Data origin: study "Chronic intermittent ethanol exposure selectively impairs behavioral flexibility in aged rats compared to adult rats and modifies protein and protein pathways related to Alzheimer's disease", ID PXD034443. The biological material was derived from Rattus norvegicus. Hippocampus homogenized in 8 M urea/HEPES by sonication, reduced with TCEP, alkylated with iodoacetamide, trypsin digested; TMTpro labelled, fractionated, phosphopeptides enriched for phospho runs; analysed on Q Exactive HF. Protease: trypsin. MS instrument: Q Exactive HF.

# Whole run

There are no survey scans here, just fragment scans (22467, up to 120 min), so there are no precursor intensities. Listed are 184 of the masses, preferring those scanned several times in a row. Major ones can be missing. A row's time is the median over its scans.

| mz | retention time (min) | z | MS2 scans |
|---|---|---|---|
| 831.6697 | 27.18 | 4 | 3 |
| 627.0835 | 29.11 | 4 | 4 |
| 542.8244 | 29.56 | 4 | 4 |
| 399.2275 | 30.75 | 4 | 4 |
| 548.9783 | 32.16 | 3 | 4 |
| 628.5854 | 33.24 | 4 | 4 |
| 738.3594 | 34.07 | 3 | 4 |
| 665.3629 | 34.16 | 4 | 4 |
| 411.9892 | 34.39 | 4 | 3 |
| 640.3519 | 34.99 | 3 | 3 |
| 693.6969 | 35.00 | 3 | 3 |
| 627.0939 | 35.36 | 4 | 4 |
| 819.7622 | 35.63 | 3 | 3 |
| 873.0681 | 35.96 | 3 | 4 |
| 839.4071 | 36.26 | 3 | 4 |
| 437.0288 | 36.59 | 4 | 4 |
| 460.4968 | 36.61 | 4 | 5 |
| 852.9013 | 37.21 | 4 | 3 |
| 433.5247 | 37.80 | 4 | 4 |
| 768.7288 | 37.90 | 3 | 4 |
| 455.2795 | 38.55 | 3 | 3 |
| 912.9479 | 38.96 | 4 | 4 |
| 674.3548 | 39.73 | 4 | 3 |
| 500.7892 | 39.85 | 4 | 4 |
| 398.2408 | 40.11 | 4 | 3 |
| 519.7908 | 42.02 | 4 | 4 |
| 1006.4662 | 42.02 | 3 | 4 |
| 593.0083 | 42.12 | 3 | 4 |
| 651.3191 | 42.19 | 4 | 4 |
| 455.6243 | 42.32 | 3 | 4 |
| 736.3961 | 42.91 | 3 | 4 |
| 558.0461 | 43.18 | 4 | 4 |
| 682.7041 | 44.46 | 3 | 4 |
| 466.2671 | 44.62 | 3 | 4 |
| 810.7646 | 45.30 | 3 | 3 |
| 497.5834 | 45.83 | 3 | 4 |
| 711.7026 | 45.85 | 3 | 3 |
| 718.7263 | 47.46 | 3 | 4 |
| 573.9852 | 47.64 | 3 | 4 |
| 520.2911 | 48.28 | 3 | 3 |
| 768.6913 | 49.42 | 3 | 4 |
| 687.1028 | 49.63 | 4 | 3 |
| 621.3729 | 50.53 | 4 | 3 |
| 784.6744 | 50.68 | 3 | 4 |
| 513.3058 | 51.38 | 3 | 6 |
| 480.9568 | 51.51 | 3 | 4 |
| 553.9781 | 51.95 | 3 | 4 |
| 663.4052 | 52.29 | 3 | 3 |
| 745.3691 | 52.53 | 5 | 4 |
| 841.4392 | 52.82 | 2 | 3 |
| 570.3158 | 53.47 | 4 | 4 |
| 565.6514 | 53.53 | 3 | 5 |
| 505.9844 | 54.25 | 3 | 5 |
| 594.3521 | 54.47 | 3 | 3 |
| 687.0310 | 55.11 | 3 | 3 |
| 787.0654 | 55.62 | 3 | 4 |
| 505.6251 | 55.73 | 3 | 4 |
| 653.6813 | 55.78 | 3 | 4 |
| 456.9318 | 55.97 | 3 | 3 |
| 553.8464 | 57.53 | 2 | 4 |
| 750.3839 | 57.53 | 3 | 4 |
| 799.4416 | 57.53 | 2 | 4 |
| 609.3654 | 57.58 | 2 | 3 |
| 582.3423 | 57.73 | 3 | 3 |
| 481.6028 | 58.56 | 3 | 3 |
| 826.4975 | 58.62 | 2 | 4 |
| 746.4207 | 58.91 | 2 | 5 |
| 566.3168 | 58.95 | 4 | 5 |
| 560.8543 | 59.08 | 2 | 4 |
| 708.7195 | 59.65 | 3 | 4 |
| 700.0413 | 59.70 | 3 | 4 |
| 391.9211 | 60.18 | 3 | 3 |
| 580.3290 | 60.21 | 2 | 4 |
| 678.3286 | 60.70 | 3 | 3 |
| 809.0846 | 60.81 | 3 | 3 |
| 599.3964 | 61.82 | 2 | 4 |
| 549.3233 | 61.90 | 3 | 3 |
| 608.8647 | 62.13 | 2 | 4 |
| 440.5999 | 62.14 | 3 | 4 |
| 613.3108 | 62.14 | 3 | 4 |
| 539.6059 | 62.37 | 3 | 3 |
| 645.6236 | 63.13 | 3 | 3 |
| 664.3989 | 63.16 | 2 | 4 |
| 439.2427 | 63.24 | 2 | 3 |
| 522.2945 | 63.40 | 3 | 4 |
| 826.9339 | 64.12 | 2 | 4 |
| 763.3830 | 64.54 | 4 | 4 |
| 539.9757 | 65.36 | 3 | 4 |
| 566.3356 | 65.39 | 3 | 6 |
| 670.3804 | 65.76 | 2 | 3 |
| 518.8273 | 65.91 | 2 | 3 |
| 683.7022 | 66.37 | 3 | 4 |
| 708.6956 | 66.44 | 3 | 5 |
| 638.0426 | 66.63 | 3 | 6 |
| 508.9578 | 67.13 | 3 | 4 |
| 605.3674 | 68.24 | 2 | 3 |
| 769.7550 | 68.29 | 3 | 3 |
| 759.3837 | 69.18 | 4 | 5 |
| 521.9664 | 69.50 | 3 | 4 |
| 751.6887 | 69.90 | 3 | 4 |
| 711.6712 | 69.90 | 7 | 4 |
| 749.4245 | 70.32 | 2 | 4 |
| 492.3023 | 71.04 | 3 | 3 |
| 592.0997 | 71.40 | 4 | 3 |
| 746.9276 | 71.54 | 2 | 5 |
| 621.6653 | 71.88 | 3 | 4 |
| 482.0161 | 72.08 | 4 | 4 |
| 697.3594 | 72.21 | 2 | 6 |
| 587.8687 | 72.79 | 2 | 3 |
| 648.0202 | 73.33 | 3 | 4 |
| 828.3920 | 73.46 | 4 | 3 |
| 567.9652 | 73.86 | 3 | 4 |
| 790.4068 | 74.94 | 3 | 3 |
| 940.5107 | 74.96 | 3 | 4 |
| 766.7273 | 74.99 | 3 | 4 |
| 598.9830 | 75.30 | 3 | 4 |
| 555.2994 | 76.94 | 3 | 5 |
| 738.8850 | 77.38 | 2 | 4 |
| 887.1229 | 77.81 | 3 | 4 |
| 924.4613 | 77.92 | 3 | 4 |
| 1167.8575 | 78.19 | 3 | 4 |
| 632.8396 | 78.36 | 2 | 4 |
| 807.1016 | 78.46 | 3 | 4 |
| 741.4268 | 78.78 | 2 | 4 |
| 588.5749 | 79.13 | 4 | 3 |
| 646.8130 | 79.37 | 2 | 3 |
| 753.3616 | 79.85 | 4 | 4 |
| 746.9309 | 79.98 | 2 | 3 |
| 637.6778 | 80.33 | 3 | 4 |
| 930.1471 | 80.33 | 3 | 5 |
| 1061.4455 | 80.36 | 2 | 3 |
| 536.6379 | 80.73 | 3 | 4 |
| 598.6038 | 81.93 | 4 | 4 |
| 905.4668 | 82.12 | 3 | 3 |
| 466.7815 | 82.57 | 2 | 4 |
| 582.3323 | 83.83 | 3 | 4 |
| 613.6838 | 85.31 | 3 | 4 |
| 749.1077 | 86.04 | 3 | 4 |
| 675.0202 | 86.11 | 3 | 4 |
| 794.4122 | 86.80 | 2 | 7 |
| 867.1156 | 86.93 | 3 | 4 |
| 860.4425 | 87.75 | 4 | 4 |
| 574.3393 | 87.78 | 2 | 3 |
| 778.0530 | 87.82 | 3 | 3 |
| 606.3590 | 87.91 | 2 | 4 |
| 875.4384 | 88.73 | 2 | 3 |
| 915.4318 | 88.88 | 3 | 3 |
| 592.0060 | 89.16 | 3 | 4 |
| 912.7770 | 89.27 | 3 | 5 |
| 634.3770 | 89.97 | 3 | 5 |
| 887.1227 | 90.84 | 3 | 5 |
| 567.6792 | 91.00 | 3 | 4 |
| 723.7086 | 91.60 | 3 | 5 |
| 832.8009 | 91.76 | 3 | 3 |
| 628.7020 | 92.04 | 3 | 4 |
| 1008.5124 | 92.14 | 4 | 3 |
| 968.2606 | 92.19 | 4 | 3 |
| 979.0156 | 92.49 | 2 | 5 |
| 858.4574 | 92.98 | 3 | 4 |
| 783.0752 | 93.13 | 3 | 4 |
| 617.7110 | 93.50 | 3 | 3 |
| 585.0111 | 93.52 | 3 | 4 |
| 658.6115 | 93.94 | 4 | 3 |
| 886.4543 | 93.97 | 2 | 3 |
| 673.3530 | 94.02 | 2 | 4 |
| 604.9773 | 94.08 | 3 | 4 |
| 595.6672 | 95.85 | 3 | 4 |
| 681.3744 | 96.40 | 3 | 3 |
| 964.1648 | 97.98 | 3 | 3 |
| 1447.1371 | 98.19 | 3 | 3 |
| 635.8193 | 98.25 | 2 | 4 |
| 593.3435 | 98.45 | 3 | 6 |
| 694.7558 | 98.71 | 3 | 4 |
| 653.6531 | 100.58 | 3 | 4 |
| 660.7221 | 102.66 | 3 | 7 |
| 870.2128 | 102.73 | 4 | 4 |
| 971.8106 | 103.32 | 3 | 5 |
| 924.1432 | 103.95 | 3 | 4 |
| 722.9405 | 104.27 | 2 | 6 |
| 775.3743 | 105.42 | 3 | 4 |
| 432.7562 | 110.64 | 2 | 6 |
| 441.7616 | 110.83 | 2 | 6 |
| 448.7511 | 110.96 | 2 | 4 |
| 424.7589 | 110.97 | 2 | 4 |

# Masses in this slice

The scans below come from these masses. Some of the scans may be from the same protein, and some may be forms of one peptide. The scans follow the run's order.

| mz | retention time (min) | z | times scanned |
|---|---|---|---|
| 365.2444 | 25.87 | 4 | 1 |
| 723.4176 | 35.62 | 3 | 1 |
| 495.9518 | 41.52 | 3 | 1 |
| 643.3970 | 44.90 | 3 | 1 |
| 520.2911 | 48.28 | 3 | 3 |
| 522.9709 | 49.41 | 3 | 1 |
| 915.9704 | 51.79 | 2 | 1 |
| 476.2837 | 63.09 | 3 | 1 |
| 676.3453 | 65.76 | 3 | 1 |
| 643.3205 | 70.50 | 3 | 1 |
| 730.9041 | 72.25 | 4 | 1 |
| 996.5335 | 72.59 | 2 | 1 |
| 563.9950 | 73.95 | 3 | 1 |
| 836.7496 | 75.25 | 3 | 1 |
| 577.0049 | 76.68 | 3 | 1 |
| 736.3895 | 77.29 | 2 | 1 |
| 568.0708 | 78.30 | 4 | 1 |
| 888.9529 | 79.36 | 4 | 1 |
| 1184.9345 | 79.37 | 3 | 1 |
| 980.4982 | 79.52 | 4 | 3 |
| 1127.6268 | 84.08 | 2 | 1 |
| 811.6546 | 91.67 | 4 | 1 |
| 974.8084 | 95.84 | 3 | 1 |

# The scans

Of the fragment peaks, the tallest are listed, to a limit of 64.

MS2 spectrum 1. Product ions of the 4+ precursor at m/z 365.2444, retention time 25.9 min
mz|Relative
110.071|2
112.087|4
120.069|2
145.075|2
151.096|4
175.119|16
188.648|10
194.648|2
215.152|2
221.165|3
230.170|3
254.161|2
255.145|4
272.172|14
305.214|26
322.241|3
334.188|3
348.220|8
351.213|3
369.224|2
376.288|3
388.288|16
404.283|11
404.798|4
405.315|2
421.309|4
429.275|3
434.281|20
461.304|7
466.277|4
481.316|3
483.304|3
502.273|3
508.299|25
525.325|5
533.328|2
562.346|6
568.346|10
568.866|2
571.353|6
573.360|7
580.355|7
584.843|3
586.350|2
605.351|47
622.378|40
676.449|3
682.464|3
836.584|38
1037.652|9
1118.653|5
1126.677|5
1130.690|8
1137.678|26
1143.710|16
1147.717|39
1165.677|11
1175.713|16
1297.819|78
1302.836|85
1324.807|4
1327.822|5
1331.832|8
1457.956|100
Ranked matches:
  (tmtpro)-VK(tmtpro)PPRPR, probability 0.99
From: Band 4.1-like protein 1 (Epb41l1, Q9WTP0)
Identified fragments:
112.087: immonium R-17
175.119: y(1)
254.161: y(2)-18
255.145: y(2)-17
272.172: y(2)
305.214: tag ion
351.213: int. PPR
376.288: a(1)
404.283: b(1)
508.299: y(4)-17
525.325: y(4)
605.351: y(5)-17
622.378: y(5)
836.584: b(2)
1037.652: y(6)-17
1457.956: parent

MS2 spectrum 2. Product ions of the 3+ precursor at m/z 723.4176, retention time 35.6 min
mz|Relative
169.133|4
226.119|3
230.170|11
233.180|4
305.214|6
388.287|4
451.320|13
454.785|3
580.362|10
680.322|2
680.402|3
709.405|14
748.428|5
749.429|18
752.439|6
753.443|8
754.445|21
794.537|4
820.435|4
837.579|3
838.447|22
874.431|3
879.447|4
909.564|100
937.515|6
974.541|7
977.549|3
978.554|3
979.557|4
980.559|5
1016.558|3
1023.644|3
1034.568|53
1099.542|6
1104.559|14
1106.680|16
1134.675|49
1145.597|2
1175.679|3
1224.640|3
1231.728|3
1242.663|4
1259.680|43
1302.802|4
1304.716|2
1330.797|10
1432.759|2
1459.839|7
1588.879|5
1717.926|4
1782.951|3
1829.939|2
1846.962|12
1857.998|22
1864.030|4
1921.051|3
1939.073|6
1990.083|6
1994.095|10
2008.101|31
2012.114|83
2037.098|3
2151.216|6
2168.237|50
Ranked matches:
  (tmtpro)-GK(tmtpro)DPQPVEEEK(tmtpro), probability 0.99
From: Small integral membrane protein 12 (Smim12, D4ACP2)
Identified fragments:
226.119: int. PQ
305.214: tag ion
451.320: y(1)
580.362: y(2)
680.322: int. PQPVEE
709.405: y(3)
794.537: b(2)
820.435: y(4)-18
838.447: y(4)
909.564: b(3)
937.515: y(5)
1016.558: y(6)-18
1034.568: y(6)
1106.680: a(5)
1134.675: b(5)
1145.597: y(7)-17
1231.728: b(6)
1242.663: y(8)-17
1259.680: y(8)
1302.802: a(7)
1330.797: b(7)
1459.839: b(8)
1588.879: b(9)
1717.926: b(10)
2168.237: parent

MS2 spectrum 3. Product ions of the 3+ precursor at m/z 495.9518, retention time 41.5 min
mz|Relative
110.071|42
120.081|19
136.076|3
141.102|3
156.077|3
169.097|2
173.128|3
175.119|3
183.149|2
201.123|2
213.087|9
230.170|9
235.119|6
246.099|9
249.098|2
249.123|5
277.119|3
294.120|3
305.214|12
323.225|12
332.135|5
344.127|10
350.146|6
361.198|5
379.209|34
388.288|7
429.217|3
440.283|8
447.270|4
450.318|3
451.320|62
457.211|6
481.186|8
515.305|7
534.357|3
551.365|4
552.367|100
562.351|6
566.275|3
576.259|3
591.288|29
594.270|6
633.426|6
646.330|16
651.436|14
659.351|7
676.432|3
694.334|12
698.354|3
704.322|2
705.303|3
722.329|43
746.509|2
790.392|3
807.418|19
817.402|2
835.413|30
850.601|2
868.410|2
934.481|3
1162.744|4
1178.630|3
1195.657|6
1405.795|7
Ranked matches:
  LQHPDMLVTK(tmtpro), probability 0.99
From: Band 4.1-like protein 1 (Epb41l1, Q9WTP0)
Identified fragments:
110.071: immonium H
173.128: int. VT-28
201.123: int. VT
213.087: int. PD
235.119: int. HP
305.214: tag ion
344.127: int. PDM
350.146: int. HPD
361.198: b(3)-18
379.209: b(3)
451.320: y(1)
457.211: int. PDML
481.186: int. HPDM
534.357: y(2)-18
552.367: y(2)
591.288: b(5)
633.426: y(3)-18
651.436: y(3)
694.334: a(6)
704.322: b(6)-18
705.303: b(6)-17
722.329: b(6)
746.509: y(4)-18
807.418: a(7)
817.402: b(7)-18
835.413: b(7)
934.481: b(8)

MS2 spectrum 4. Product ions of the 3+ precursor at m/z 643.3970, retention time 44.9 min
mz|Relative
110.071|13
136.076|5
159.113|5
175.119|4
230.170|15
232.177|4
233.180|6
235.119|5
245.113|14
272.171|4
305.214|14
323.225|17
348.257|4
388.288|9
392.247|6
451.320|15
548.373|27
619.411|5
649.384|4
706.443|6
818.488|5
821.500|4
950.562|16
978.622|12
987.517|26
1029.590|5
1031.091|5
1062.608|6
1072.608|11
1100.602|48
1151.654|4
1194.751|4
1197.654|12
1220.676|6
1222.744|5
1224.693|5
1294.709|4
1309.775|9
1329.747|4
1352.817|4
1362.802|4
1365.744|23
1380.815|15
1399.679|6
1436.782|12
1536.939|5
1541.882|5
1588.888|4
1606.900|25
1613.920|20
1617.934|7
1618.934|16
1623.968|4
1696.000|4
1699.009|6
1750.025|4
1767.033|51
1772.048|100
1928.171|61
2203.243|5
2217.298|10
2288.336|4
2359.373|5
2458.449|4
Ranked matches:
  (tmtpro)-SGPK(tmtpro)PFSAPK(tmtpro), probability 0.99
From: Adenylyl cyclase-associated protein 1 (Cap1, Q08163)
Identified fragments:
305.214: tag ion
392.247: b(1)
451.320: y(1)
548.373: y(2)
619.411: y(3)
706.443: y(4)
950.562: y(6)
978.622: b(4)
1194.751: a(6)
1222.744: b(6)
1309.775: b(7)
1352.817: a(8)
1362.802: b(8)-18
1380.815: b(8)
1536.939: y(9)
1928.171: parent

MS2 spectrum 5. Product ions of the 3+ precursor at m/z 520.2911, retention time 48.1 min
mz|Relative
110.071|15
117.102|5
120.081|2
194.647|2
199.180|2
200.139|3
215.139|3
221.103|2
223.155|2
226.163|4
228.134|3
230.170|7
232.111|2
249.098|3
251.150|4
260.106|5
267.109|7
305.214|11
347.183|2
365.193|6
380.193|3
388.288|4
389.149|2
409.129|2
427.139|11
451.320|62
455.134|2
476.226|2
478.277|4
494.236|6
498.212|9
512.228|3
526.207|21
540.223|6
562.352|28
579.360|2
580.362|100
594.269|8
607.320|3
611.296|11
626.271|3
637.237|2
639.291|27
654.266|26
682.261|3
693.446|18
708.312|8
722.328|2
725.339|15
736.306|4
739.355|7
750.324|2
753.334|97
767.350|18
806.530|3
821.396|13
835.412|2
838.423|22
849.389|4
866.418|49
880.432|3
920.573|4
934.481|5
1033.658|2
Ranked matches:
  VC(cam)EHLNLLEK(tmtpro), probability 0.99
From: Band 4.1-like protein 1 (Epb41l1, Q9WTP0)
Identified fragments:
110.071: immonium H
200.139: int. LN-28
223.155: int. HL-28
226.163: y(1)^2
228.134: int. LN
232.111: a(2)
249.098: int. EH-18
251.150: int. HL
260.106: b(2)
267.109: int. EH
305.214: tag ion
365.193: int. HLN
380.193: int. EHL
389.149: b(3)
409.129: int. C(cam)EH-18
427.139: int. C(cam)EH
451.320: y(1)
478.277: int. HLNL
494.236: int. EHLN
498.212: a(4)
526.207: b(4)
540.223: int. C(cam)EHL
562.352: y(2)-18
580.362: y(2)
611.296: a(5)
639.291: b(5)
693.446: y(3)
725.339: a(6)
736.306: b(6)-17
753.334: b(6)
806.530: y(4)
838.423: a(7)
849.389: b(7)-17
866.418: b(7)
920.573: y(5)
1033.658: y(6)

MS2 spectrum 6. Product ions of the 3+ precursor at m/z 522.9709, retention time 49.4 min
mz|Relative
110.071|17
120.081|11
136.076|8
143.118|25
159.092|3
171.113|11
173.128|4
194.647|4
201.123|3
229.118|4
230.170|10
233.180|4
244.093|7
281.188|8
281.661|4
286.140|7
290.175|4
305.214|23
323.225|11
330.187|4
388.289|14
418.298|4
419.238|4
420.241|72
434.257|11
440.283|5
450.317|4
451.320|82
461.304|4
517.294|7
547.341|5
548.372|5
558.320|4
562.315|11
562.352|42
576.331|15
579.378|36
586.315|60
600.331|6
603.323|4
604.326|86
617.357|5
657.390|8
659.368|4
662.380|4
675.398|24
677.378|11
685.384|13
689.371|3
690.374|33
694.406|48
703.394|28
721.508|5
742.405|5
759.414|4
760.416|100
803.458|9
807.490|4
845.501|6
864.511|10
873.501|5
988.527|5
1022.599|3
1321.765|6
Ranked matches:
  (tmtpro)-DPSVGLDQK(tmtpro), probability 0.99
From: Histamine H1 receptor (Hrh1, P31390)
Identified fragments:
143.118: int. GL-28
171.113: int. GL
201.123: int. LD-28
229.118: int. LD
244.093: int. DQ
286.140: int. GLD
305.214: tag ion
420.241: b(1)
451.320: y(1)
517.294: b(2)
562.352: y(2)-17
576.331: a(3)
579.378: y(2)
586.315: b(3)-18
604.326: b(3)
675.398: a(4)
677.378: y(3)-17
685.384: b(4)-18
694.406: y(3)
703.394: b(4)
742.405: b(5)-18
760.416: b(5)
807.490: y(4)
845.501: a(6)
864.511: y(5)
873.501: b(6)
988.527: b(7)

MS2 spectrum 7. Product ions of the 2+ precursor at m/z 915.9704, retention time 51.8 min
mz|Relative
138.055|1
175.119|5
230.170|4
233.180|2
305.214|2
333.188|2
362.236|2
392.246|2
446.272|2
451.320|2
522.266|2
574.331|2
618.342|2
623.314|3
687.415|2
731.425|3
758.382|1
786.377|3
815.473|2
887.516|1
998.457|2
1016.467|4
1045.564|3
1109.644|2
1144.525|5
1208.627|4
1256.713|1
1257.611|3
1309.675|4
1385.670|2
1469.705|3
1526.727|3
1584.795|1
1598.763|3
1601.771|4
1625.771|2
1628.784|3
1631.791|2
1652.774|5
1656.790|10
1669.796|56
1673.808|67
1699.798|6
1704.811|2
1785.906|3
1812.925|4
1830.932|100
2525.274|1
Ranked matches:
  (tmtpro)-GC(cam)TYETQLQLSAR, probability 0.99
From: SH2 domain containing 5 (Sh2d5, A0A096MJD8)
Identified fragments:
175.119: y(1)
305.214: tag ion
333.188: y(3)
362.236: b(1)
446.272: y(4)
522.266: b(2)
574.331: y(5)
623.314: b(3)
687.415: y(6)
758.382: a(4)
786.377: b(4)
815.473: y(7)
998.457: b(6)-18
1016.467: b(6)
1045.564: y(9)
1144.525: b(7)
1208.627: y(10)
1257.611: b(8)
1309.675: y(11)
1385.670: b(9)
1469.705: y(12)
1830.932: parent

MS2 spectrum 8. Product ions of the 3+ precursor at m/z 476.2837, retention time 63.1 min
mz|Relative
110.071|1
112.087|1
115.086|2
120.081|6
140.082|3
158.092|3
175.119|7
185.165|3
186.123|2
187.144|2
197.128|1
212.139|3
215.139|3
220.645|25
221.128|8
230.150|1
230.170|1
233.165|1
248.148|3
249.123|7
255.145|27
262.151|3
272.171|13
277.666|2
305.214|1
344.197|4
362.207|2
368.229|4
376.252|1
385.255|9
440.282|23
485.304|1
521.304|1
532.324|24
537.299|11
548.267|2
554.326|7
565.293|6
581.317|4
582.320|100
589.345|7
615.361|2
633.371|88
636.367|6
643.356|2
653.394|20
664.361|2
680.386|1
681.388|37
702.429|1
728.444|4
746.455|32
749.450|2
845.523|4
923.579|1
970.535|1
Ranked matches:
  (tmtpro)-YNVITFLPR, probability 0.99
From: Phospholipid-transporting ATPase (Atp8a1, A6JDA0)
Identified fragments:
112.087: immonium R-17
120.081: immonium F
158.092: y(1)-17
175.119: y(1)
187.144: int. IT-28
197.128: int. IT-18
215.139: int. IT
221.128: int. TF-28
249.123: int. TF
255.145: y(2)-17
272.171: y(2)
305.214: tag ion
344.197: int. ITF-18
362.207: int. ITF
368.229: y(3)-17
385.255: y(3)
440.282: a(1)
532.324: y(4)
554.326: a(2)
565.293: b(2)-17
582.320: b(2)
615.361: y(5)-18
633.371: y(5)
653.394: a(3)
664.361: b(3)-17
681.388: b(3)
728.444: y(6)-18
746.455: y(6)
845.523: y(7)

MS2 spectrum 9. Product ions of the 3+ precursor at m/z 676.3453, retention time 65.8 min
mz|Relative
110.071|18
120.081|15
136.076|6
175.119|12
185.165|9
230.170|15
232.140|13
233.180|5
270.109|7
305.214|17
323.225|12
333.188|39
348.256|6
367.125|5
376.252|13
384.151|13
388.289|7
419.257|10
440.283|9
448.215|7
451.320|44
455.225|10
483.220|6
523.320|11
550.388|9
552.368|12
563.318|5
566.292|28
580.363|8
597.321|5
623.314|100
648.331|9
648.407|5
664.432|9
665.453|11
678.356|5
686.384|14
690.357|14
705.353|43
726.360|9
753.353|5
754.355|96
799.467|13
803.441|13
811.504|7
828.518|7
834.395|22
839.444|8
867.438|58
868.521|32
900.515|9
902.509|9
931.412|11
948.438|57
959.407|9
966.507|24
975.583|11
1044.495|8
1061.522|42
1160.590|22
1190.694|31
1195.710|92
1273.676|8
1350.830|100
Ranked matches:
  (tmtpro)-NM(ox)GMIVINEGSLDGTR, probability 0.99
From: Phospholipid-transporting ATPase (Atp8a1, A6JDA0)
Identified fragments:
175.119: y(1)
305.214: tag ion
333.188: y(3)
419.257: b(1)
448.215: y(4)
566.292: b(2)
623.314: b(3)
648.331: y(6)
690.357: b(4)-64
705.353: y(7)
726.360: a(4)
754.355: b(4)
803.441: b(5)-64
834.395: y(8)
839.444: a(5)
867.438: b(5)
902.509: b(6)-64
931.412: y(9)-17
948.438: y(9)
966.507: b(6)
1044.495: y(10)-17
1061.522: y(10)
1160.590: y(11)
1273.676: y(12)

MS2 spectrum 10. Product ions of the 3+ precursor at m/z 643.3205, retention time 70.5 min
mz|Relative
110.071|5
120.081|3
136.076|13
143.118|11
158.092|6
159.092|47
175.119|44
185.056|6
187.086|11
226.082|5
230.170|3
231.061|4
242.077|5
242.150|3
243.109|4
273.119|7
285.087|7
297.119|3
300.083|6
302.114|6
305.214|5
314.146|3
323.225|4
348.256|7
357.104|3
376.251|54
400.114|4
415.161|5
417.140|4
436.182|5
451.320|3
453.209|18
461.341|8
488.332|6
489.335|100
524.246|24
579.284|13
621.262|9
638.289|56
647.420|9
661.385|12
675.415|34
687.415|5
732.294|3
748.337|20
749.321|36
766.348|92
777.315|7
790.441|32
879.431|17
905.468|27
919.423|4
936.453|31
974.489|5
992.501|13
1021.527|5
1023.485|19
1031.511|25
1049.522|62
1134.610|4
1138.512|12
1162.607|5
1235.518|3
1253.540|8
Ranked matches:
  (tmtpro)-ALWDDSGIQNAYDR, probability 0.99
From: Guanine nucleotide-binding protein subunit alpha-13 (Gna13, Q6Q7Y5)
Identified fragments:
136.076: immonium Y
158.092: y(1)-17
159.092: immonium W
175.119: y(1)
231.061: int. DD
242.150: int. IQ
243.109: int. QN
273.119: y(2)-17
302.114: int. WD
305.214: tag ion
314.146: int. QNA
348.256: a(1)
376.251: b(1)
417.140: int. WDD
436.182: y(3)-17
453.209: y(3)
461.341: a(2)
489.335: b(2)
524.246: y(4)
621.262: y(5)-17
638.289: y(5)
647.420: a(3)
675.415: b(3)
748.337: y(6)-18
749.321: y(6)-17
766.348: y(6)
790.441: b(4)
879.431: y(7)
905.468: b(5)
919.423: y(8)-17
936.453: y(8)
974.489: b(6)-18
992.501: b(6)
1021.527: a(7)
1023.485: y(9)
1031.511: b(7)-18
1049.522: b(7)
1134.610: a(8)
1138.512: y(10)
1162.607: b(8)
1235.518: y(11)-18
1253.540: y(11)

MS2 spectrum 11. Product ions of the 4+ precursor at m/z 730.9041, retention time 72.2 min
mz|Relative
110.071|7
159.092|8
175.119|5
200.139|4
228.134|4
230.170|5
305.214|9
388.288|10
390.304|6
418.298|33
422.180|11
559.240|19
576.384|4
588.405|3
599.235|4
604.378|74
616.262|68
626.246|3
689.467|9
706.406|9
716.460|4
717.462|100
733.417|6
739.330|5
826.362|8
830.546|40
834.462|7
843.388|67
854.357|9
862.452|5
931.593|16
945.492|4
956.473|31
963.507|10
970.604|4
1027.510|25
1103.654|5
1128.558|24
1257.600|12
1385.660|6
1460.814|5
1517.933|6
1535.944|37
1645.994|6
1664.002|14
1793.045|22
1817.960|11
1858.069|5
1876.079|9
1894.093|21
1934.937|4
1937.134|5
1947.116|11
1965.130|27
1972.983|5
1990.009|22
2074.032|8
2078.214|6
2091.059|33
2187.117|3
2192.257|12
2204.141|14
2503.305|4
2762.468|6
Ranked matches:
  (tmtpro)-IWILTGDK(tmtpro)QETAINIGHSC(cam)R, probability 0.99
From: Phospholipid-transporting ATPase (Atp8a1, A6JDA0)
Identified fragments:
110.071: immonium H
159.092: immonium W
175.119: y(1)
200.139: int. IN-28
228.134: int. IN
305.214: tag ion
390.304: a(1)
418.298: b(1)
422.180: y(3)
559.240: y(4)
576.384: a(2)
599.235: y(5)-17
604.378: b(2)
616.262: y(5)
689.467: a(3)
706.406: int. TGDK(tmtpro)
717.462: b(3)
733.417: int. GDK(tmtpro)Q
826.362: y(7)-17
830.546: b(4)
843.388: y(7)
931.593: b(5)
956.473: y(8)
970.604: b(6)-18
1027.510: y(9)
1128.558: y(10)
1257.600: y(11)
1385.660: y(12)
1517.933: b(8)-18
1535.944: b(8)
1645.994: b(9)-18
1664.002: b(9)
1793.045: b(10)
1817.960: y(13)
1876.079: b(11)-18
1894.093: b(11)
1937.134: a(12)
1947.116: b(12)-18
1965.130: b(12)
1972.983: y(15)-17
1990.009: y(15)
2074.032: y(16)-17
2078.214: b(13)
2091.059: y(16)
2187.117: y(17)-17
2192.257: b(14)
2204.141: y(17)
2503.305: y(19)

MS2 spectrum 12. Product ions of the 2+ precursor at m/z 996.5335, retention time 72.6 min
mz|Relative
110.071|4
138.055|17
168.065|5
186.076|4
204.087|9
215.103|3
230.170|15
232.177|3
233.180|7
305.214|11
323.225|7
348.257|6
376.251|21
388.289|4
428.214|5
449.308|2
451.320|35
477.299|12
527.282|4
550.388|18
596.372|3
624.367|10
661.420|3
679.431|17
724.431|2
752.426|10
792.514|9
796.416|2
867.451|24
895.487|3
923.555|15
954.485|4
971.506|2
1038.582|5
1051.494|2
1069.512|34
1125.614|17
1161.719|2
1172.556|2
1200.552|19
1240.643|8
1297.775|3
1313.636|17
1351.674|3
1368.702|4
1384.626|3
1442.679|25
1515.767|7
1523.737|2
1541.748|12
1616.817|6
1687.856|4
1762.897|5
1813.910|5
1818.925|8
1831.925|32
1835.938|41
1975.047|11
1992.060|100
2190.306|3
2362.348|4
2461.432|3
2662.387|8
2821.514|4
Ranked matches:
  (tmtpro)-ATFQDSDMLEVK(tmtpro), probability 0.99
From: Dihydroorotate dehydrogenase (quinone), mitochondrial (Dhodh, Q63707)
Identified fragments:
305.214: tag ion
348.257: a(1)
376.251: b(1)
449.308: a(2)
451.320: y(1)
477.299: b(2)
550.388: y(2)
596.372: a(3)
624.367: b(3)
661.420: y(3)-18
679.431: y(3)
724.431: a(4)
752.426: b(4)
792.514: y(4)
867.451: b(5)
923.555: y(5)
954.485: b(6)
1038.582: y(6)
1051.494: b(7)-18
1069.512: b(7)
1125.614: y(7)
1172.556: a(8)
1200.552: b(8)
1240.643: y(8)
1313.636: b(9)
1351.674: y(9)-17
1368.702: y(9)
1442.679: b(10)
1515.767: y(10)
1523.737: b(11)-18
1541.748: b(11)
1616.817: y(11)
1992.060: parent

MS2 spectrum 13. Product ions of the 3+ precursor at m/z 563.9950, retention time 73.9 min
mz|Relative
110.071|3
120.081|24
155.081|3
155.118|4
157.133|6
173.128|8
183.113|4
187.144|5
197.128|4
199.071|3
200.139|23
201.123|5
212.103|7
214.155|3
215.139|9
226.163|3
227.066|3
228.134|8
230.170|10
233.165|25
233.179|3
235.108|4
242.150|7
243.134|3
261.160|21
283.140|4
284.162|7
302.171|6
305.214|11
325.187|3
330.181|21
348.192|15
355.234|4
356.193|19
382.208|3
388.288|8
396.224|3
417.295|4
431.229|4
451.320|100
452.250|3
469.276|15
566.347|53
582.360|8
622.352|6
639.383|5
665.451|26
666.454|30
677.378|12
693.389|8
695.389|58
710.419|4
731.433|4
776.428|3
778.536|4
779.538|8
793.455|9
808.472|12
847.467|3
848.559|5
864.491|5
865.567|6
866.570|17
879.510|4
Ranked matches:
  NLQLLGATAIEDK(tmtpro), probability 0.99
From: Phospholipid-transporting ATPase (Atp8a1, A6JDA0)
Identified fragments:
200.139: a(2)
214.155: int. LQ-28
215.139: int. IE-28
226.163: y(1)^2
228.134: b(2)
242.150: int. LQ
243.134: int. IE
305.214: tag ion
355.234: int. LQL
356.193: b(3)
396.224: y(4)-17^2
451.320: y(1)
452.250: b(4)-17
469.276: b(4)
566.347: y(2)
582.360: b(5)
622.352: b(6)-17
639.383: b(6)
677.378: y(3)-18
693.389: b(7)-17
695.389: y(3)
710.419: b(7)
793.455: b(8)-18
808.472: y(4)
864.491: b(9)-18
879.510: y(5)

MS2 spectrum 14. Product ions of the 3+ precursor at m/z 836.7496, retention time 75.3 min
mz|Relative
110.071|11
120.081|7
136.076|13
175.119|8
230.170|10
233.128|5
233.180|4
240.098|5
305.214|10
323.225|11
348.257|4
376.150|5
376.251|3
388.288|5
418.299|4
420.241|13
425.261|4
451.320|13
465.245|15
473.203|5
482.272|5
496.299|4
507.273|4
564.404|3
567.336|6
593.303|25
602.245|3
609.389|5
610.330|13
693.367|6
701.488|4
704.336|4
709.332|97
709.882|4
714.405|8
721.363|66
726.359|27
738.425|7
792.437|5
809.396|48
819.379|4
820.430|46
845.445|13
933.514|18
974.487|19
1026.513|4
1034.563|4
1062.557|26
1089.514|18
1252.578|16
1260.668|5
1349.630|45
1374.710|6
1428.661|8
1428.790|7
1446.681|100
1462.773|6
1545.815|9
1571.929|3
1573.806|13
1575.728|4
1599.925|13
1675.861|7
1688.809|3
Ranked matches:
  (tmtpro)-C(cam)QQVLEPPYDEMFAAHLR, probability 0.99
From: PCI domain-containing protein 2 (Pcid2, A0ABK0LYJ9)
Identified fragments:
110.071: immonium H
120.081: immonium F
136.076: immonium Y
175.119: y(1)
305.214: tag ion
376.150: int. PYD
425.261: y(3)
465.245: b(1)
473.203: int. PPYD
496.299: y(4)
567.336: y(5)
593.303: b(2)
602.245: int. PPYDE
693.367: a(3)
704.336: b(3)-17
714.405: y(6)
721.363: b(3)
792.437: a(4)
820.430: b(4)
845.445: y(7)
933.514: b(5)
974.487: y(8)
1034.563: a(6)
1062.557: b(6)
1089.514: y(9)
1252.578: y(10)
1349.630: y(11)
1428.661: y(12)-18
1446.681: y(12)
1575.728: y(13)
1688.809: y(14)

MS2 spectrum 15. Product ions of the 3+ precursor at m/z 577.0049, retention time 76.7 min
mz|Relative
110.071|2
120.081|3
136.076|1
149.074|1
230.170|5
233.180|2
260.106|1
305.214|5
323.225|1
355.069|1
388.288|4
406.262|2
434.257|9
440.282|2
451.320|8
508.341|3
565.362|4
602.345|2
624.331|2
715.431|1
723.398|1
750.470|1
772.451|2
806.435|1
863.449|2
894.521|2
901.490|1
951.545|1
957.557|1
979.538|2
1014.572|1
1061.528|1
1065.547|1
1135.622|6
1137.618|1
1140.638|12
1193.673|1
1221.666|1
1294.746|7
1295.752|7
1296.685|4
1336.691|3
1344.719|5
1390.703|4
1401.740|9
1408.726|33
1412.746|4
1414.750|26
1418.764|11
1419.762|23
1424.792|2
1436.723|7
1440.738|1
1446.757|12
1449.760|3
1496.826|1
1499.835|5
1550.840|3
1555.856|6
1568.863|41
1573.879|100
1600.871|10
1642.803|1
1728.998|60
Ranked matches:
  (tmtpro)-EPALLELEGK(tmtpro) and a sodium ion in place of a proton (+21.982 Da), position not fixed by the fragments, probability 0.40
From: Adenylyl cyclase-associated protein 1 (Cap1, Q08163), if the peptide is right
Identified fragments:
305.214: tag ion
406.262: a(1)
434.257: b(1)
451.320: y(1)
508.341: y(2)
602.345: b(3)
715.431: b(4)
750.470: y(4)
901.490: y(5)
951.545: a(6)
979.538: b(6)
1014.572: y(6)
1193.673: a(8)
1221.666: b(8)
1295.752: y(9)
1728.998: parent

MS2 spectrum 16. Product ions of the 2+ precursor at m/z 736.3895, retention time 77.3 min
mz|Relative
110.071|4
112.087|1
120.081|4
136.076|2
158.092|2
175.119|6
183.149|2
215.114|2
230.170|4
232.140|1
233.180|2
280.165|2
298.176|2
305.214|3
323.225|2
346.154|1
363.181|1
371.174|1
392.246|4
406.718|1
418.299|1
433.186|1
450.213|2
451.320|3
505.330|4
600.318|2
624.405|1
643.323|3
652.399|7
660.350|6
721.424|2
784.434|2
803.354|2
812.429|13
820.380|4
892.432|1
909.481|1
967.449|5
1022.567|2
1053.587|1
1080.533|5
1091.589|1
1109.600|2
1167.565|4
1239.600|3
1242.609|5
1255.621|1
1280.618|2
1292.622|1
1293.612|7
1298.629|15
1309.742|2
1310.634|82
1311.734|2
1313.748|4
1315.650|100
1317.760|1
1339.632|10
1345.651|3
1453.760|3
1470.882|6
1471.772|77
Ranked matches:
  (tmtpro)-SLFC(cam)PLSMGR, probability 0.99
From: SH2 domain containing 5 (Sh2d5, A0A096MJD8)
Identified fragments:
112.087: immonium R-17
120.081: immonium F
158.092: y(1)-17
175.119: y(1)
215.114: y(2)-17
232.140: y(2)
305.214: tag ion
346.154: y(3)-17
363.181: y(3)
392.246: b(1)
433.186: y(4)-17
450.213: y(4)
505.330: b(2)
624.405: a(3)
643.323: y(6)-17
652.399: b(3)
660.350: y(6)
784.434: a(4)
803.354: y(7)-17
812.429: b(4)
820.380: y(7)
909.481: b(5)
967.449: y(8)
1022.567: b(6)
1080.533: y(9)
1091.589: b(7)-18
1109.600: b(7)
1471.772: parent

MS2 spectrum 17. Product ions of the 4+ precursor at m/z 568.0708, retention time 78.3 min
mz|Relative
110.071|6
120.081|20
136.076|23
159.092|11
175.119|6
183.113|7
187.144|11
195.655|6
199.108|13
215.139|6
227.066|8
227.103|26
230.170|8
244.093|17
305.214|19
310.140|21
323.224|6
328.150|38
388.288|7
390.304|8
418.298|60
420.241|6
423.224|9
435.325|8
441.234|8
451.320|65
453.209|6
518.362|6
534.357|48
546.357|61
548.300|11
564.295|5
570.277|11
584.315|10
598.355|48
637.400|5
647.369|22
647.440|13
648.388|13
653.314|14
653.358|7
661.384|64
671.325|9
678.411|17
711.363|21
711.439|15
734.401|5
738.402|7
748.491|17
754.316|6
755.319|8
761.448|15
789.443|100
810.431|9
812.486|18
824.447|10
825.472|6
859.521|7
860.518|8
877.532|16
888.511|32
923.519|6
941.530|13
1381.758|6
Ranked matches:
  (tmtpro)-LQDQVPETIETLM(ox)K(tmtpro), probability 0.99
From: Phospholipid-transporting ATPase (Atp8a1, A6JDA0)
Identified fragments:
187.144: int. TI-28
199.108: int. PE-28
215.139: int. TI
227.103: int. PE
244.093: int. QD
305.214: tag ion
310.140: int. PET-18
328.150: int. PET
390.304: a(1)
418.298: b(1)
441.234: int. PETI
451.320: y(1)
518.362: a(2)
534.357: y(2)-64
546.357: b(2)
570.277: int. PETIE
598.355: y(2)
647.440: y(3)-64
661.384: b(3)
671.325: int. PETIET
711.439: y(3)
748.491: y(4)-64
761.448: a(4)
789.443: b(4)
812.486: y(4)
860.518: a(5)
877.532: y(5)-64
888.511: b(5)
923.519: y(5)-18
941.530: y(5)
1381.758: y(9)

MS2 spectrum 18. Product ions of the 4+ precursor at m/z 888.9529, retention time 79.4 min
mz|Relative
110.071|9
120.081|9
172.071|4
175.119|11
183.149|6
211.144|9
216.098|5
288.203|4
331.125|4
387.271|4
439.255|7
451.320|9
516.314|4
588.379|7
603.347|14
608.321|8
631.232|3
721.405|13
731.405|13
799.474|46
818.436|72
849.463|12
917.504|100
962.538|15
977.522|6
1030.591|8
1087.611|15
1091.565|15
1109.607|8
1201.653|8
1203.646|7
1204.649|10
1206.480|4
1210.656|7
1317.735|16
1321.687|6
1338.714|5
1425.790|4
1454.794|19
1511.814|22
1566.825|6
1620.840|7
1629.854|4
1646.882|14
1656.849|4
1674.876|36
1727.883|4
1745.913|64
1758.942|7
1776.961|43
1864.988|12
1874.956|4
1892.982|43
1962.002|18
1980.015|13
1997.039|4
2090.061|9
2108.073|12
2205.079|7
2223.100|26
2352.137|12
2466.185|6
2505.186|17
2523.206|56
Ranked matches:
  (tmtpro)-SESLQQNLLHGYAFSQDENGIVSQSEVIR, probability 0.99
From: Phospholipid-transporting ATPase (Atp8a1, A6JDA0)
Identified fragments:
110.071: immonium H
120.081: immonium F
172.071: int. NG
175.119: y(1)
216.098: int. SQ
288.203: y(2)
331.125: int. SQD
387.271: y(3)
516.314: y(4)
603.347: y(5)
608.321: b(3)
721.405: b(4)
731.405: y(6)
818.436: y(7)
849.463: b(5)
917.504: y(8)
977.522: b(6)
1030.591: y(9)
1087.611: y(10)
1091.565: b(7)
1201.653: y(11)
1204.649: b(8)
1317.735: b(9)
1454.794: b(10)
1511.814: b(11)
1646.882: a(12)
1674.876: b(12)
1745.913: b(13)
1864.988: a(14)
1874.956: b(14)-18
1892.982: b(14)
1962.002: b(15)-18
1980.015: b(15)
2090.061: b(16)-18
2108.073: b(16)
2205.079: b(17)-18
2223.100: b(17)
2352.137: b(18)
2466.185: b(19)
2505.186: b(20)-18
2523.206: b(20)

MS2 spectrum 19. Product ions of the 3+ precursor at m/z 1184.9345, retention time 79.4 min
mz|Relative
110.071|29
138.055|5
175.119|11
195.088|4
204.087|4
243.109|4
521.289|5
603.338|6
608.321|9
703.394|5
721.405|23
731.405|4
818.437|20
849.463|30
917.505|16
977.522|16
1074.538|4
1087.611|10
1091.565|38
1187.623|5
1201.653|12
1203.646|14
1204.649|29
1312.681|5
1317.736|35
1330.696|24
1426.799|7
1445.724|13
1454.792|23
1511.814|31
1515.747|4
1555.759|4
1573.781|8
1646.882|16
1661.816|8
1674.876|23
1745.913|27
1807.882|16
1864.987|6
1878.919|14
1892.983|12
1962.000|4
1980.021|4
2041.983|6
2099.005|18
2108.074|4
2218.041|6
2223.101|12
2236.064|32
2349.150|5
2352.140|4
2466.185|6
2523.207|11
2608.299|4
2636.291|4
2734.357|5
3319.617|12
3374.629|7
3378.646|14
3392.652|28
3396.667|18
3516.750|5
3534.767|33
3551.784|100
The same neutral mass as scan 18, at another charge and at about the same time. The peaks in common include scan 18's b(19), b(20), y(1), y(6), y(7), y(8), y(10) and y(11).
Ranked matches:
  (tmtpro)-SESLQQNLLHGYAFSQDENGIVSQSEVIR, probability 0.99
From: Phospholipid-transporting ATPase (Atp8a1, A6JDA0)
Identified fragments:
110.071: immonium H
175.119: y(1)
195.088: int. HG
243.109: int. QN
521.289: b(2)
608.321: b(3)
703.394: b(4)-18
721.405: b(4)
731.405: y(6)
818.437: y(7)
849.463: b(5)
917.505: y(8)
977.522: b(6)
1074.538: b(7)-17
1087.611: y(10)
1091.565: b(7)
1187.623: b(8)-17
1201.653: y(11)
1204.649: b(8)
1312.681: y(12)-18
1317.736: b(9)
1330.696: y(12)
1426.799: a(10)
1445.724: y(13)
1454.792: b(10)
1511.814: b(11)
1555.759: y(14)-18
1573.781: y(14)
1646.882: a(12)
1674.876: b(12)
1745.913: b(13)
1807.882: y(16)
1864.987: a(14)
1878.919: y(17)
1892.983: b(14)
1962.000: b(15)-18
1980.021: b(15)
2041.983: y(18)
2099.005: y(19)
2108.074: b(16)
2218.041: y(20)-18
2223.101: b(17)
2236.064: y(20)
2349.150: y(21)
2352.140: b(18)
2466.185: b(19)
2523.207: b(20)
2608.299: a(21)
2636.291: b(21)

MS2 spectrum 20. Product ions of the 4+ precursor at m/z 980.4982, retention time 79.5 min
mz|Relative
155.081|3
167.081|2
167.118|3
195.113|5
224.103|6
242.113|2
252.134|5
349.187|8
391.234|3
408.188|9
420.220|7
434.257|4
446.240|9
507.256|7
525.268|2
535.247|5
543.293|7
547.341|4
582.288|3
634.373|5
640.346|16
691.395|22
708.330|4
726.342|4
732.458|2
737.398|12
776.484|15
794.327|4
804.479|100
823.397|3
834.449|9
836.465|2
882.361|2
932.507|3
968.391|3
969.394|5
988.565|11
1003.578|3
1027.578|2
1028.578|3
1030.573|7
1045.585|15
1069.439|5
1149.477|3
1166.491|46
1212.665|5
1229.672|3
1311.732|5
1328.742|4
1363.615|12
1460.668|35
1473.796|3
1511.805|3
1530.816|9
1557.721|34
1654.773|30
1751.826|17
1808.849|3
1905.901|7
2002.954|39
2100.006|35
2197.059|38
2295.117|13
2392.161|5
Ranked matches:
  (tmtpro)-ELSGLPSGPSVGSGPPPPPPGPPPPPVPTSSGSDDSASR, probability 0.90
From: Adenylyl cyclase-associated protein 1 (Cap1, Q08163)
Identified fragments:
224.103: int. PSG-18
242.113: int. PSG
252.134: int. GPP
349.187: int. GPPP
391.234: int. PPPV
420.220: y(4)
434.257: b(1)
446.240: int. PPPPG
525.268: int. PSGPSV
535.247: y(5)
543.293: int. PPPPPG
547.341: b(2)
634.373: b(3)
691.395: b(4)
776.484: a(5)
794.327: y(8)
804.479: b(5)
968.391: y(10)
988.565: b(7)
1027.578: b(8)-18
1028.578: b(8)-18 isotope
1045.585: b(8)
1069.439: y(11)
1166.491: y(12)
1229.672: b(10)
1328.742: b(11)
1511.805: b(14)-18

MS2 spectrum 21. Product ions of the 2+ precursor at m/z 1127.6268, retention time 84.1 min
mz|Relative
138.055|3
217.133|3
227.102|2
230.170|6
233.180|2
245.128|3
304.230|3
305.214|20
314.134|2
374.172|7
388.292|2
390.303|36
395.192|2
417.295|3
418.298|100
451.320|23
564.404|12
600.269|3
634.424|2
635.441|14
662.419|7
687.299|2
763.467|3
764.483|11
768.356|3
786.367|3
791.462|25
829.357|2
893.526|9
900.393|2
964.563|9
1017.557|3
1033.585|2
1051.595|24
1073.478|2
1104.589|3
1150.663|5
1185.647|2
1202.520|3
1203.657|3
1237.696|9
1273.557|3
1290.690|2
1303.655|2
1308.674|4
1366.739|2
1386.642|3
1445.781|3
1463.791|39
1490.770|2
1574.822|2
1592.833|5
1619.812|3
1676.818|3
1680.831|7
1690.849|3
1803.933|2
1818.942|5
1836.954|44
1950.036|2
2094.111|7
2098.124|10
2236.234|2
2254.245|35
Ranked matches:
  (tmtpro)-IPFEPESVSAEEALK(tmtpro), probability 0.99
From: Elongator complex protein 1 (Ikbkap, A6KDR4)
Identified fragments:
217.133: int. PF-28
227.102: int. EP
245.128: int. PF
305.214: tag ion
314.134: int. PES
374.172: int. PFE
390.303: a(1)
418.298: b(1)
451.320: y(1)
564.404: y(2)
600.269: int. PFEPE
634.424: a(3)
635.441: y(3)
662.419: b(3)
687.299: int. PFEPES
763.467: a(4)
764.483: y(4)
791.462: b(4)
893.526: y(5)
964.563: y(6)
1017.557: b(6)
1033.585: y(7)-18
1051.595: y(7)
1104.589: b(7)
1150.663: y(8)
1185.647: b(8)-18
1203.657: b(8)
1237.696: y(9)
1290.690: b(9)
1366.739: y(10)
1445.781: y(11)-18
1463.791: y(11)
1490.770: b(11)
1574.822: y(12)-18
1592.833: y(12)
1619.812: b(12)
1690.849: b(13)
1803.933: b(14)
1818.942: y(14)-18
1836.954: y(14)
2254.245: parent

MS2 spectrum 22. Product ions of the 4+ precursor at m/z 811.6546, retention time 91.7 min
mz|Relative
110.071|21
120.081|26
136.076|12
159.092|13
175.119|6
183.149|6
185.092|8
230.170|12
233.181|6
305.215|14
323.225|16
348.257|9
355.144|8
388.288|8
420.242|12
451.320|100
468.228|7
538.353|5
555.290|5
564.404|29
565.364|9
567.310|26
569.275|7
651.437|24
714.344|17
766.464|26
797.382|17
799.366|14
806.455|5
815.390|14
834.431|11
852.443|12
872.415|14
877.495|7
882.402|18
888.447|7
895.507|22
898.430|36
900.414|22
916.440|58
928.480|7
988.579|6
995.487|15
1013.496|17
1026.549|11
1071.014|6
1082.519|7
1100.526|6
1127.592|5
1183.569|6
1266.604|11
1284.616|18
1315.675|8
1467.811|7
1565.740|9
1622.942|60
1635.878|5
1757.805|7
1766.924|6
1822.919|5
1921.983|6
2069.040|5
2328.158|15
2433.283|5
Ranked matches:
  (tmtpro)-DFM(ox)TTPPC(cam)ITTETISTTMEN(deam)SLK(tmtpro), probability 0.99
From: Band 4.1-like protein 1 (Epb41l1, Q9WTP0)
Identified fragments:
120.081: immonium F
305.215: tag ion
355.144: int. PPC(cam)
420.242: b(1)
451.320: y(1)
468.228: int. PPC(cam)I
555.290: y(7)-18^2
564.404: y(2)
567.310: b(2)
569.275: int. PPC(cam)IT
651.437: y(3)
714.344: b(3)
766.464: y(4)
797.382: b(4)-18
815.390: b(4)
852.443: b(5)-64
877.495: y(5)-18
888.447: a(5)
895.507: y(5)
898.430: b(5)-18
916.440: b(5)
995.487: b(6)-18
1013.496: b(6)
1026.549: y(6)
1127.592: y(7)
1315.675: y(9)
2328.158: y(18)

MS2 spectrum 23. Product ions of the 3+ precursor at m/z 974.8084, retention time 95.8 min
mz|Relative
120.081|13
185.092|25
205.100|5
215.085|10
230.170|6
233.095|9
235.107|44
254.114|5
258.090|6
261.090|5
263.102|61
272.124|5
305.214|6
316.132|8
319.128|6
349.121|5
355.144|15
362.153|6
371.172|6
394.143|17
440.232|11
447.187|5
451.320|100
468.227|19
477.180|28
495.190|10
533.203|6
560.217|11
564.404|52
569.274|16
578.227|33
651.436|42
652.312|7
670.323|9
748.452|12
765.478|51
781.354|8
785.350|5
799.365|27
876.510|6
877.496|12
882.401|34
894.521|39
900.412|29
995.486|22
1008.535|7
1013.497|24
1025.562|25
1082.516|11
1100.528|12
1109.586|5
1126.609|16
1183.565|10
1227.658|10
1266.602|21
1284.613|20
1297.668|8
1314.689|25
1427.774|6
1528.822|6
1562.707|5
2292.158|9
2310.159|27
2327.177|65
Relative to scan 22, the neutral mass is about 321.19 Da lighter. The peaks in common include scan 22's y(1), y(2) and y(3).
Ranked matches:
  DFMTTPPC(cam)ITTETISTTMENSLK(tmtpro), probability 0.99
From: Band 4.1-like protein 1 (Epb41l1, Q9WTP0)
Identified fragments:
120.081: immonium F
205.100: int. MT-28
215.085: int. MT-18
233.095: int. MT
235.107: a(2)
258.090: int. PC(cam)
261.090: int. ME
263.102: b(2)
305.214: tag ion
355.144: int. PPC(cam)
371.172: int. PC(cam)I
394.143: b(3)
451.320: y(1)
468.227: int. PPC(cam)I
477.180: b(4)-18
495.190: b(4)
564.404: y(2)
569.274: int. PPC(cam)IT
578.227: b(5)-18
651.436: y(3)
670.323: int. PPC(cam)ITT
748.452: y(4)-17
765.478: y(4)
876.510: y(5)-18
877.496: y(5)-17
894.521: y(5)
1008.535: y(6)-17
1025.562: y(6)
1109.586: y(7)-17
1126.609: y(7)
1227.658: y(8)
1297.668: y(9)-17
1314.689: y(9)
1427.774: y(10)
1528.822: y(11)
2310.159: y(18)-17
2327.177: y(18)

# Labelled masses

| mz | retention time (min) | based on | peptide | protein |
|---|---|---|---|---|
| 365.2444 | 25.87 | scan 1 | (tmtpro)-VK(tmtpro)PPRPR | Epb41l1 |
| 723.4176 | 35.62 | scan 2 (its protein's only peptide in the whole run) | (tmtpro)-GK(tmtpro)DPQPVEEEK(tmtpro) | Smim12 (rests on one peptide) |
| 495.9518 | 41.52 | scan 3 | LQHPDMLVTK(tmtpro) | Epb41l1 |
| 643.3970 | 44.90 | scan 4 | (tmtpro)-SGPK(tmtpro)PFSAPK(tmtpro) | Cap1 |
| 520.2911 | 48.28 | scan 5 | VC(cam)EHLNLLEK(tmtpro) | Epb41l1 |
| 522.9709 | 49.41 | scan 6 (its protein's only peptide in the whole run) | (tmtpro)-DPSVGLDQK(tmtpro) | Hrh1 (rests on one peptide) |
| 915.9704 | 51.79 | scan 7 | (tmtpro)-GC(cam)TYETQLQLSAR | Sh2d5 |
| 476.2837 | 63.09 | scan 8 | (tmtpro)-YNVITFLPR | Atp8a1 |
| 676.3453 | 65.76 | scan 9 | (tmtpro)-NM(ox)GMIVINEGSLDGTR | Atp8a1 |
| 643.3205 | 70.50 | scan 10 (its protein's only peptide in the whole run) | (tmtpro)-ALWDDSGIQNAYDR | Gna13 (rests on one peptide) |
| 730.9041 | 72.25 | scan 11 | (tmtpro)-IWILTGDK(tmtpro)QETAINIGHSC(cam)R | Atp8a1 |
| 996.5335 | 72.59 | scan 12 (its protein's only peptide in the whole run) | (tmtpro)-ATFQDSDMLEVK(tmtpro) | Dhodh (rests on one peptide) |
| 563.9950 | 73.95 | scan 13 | NLQLLGATAIEDK(tmtpro) | Atp8a1 |
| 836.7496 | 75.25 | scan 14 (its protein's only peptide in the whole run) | (tmtpro)-C(cam)QQVLEPPYDEMFAAHLR | Pcid2 (rests on one peptide) |
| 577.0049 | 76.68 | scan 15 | (tmtpro)-EPALLELEGK(tmtpro) with a sodium ion in place of a proton (+21.982 Da); the site is not settled (only a guess) | Cap1, if the peptide is right |
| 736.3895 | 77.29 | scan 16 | (tmtpro)-SLFC(cam)PLSMGR | Sh2d5 |
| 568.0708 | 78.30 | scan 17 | (tmtpro)-LQDQVPETIETLM(ox)K(tmtpro) | Atp8a1 |
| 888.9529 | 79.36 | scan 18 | (tmtpro)-SESLQQNLLHGYAFSQDENGIVSQSEVIR | Atp8a1 |
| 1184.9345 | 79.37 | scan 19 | (tmtpro)-SESLQQNLLHGYAFSQDENGIVSQSEVIR | Atp8a1 |
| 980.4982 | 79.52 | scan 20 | (tmtpro)-ELSGLPSGPSVGSGPPPPPPGPPPPPVPTSSGSDDSASR | Cap1 |
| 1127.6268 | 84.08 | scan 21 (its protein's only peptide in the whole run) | (tmtpro)-IPFEPESVSAEEALK(tmtpro) | Ikbkap (rests on one peptide) |
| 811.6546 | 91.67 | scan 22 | (tmtpro)-DFM(ox)TTPPC(cam)ITTETISTTMEN(deam)SLK(tmtpro) | Epb41l1 |
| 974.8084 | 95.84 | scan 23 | DFMTTPPC(cam)ITTETISTTMENSLK(tmtpro) | Epb41l1 |

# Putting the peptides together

- Scans 1, 3, 5, 22 and 23: 4 peptides of Band 4.1-like protein 1 (Epb41l1, Q9WTP0). These scans cover residues 126-135, 568-574, 737-759 and 849-858 of its 879 residues.
- Scans 4 and 20: 2 peptides of Adenylyl cyclase-associated protein 1 (Cap1, Q08163). These scans cover residues 215-253 and 294-303 of its 474 residues. Scan 15 may belong here too.
- Scans 7 and 16: 2 peptides of SH2 domain containing 5 (Sh2d5, A0A096MJD8). These scans cover residues 314-326 and 440-449 of its 485 residues.
- Scans 8, 9, 11, 13, 17, 18 and 19: 6 peptides of Phospholipid-transporting ATPase (Atp8a1, A6JDA0). These scans cover residues 59-67, 635-661, 666-685, 690-705 and 1048-1076 of its 1088 residues.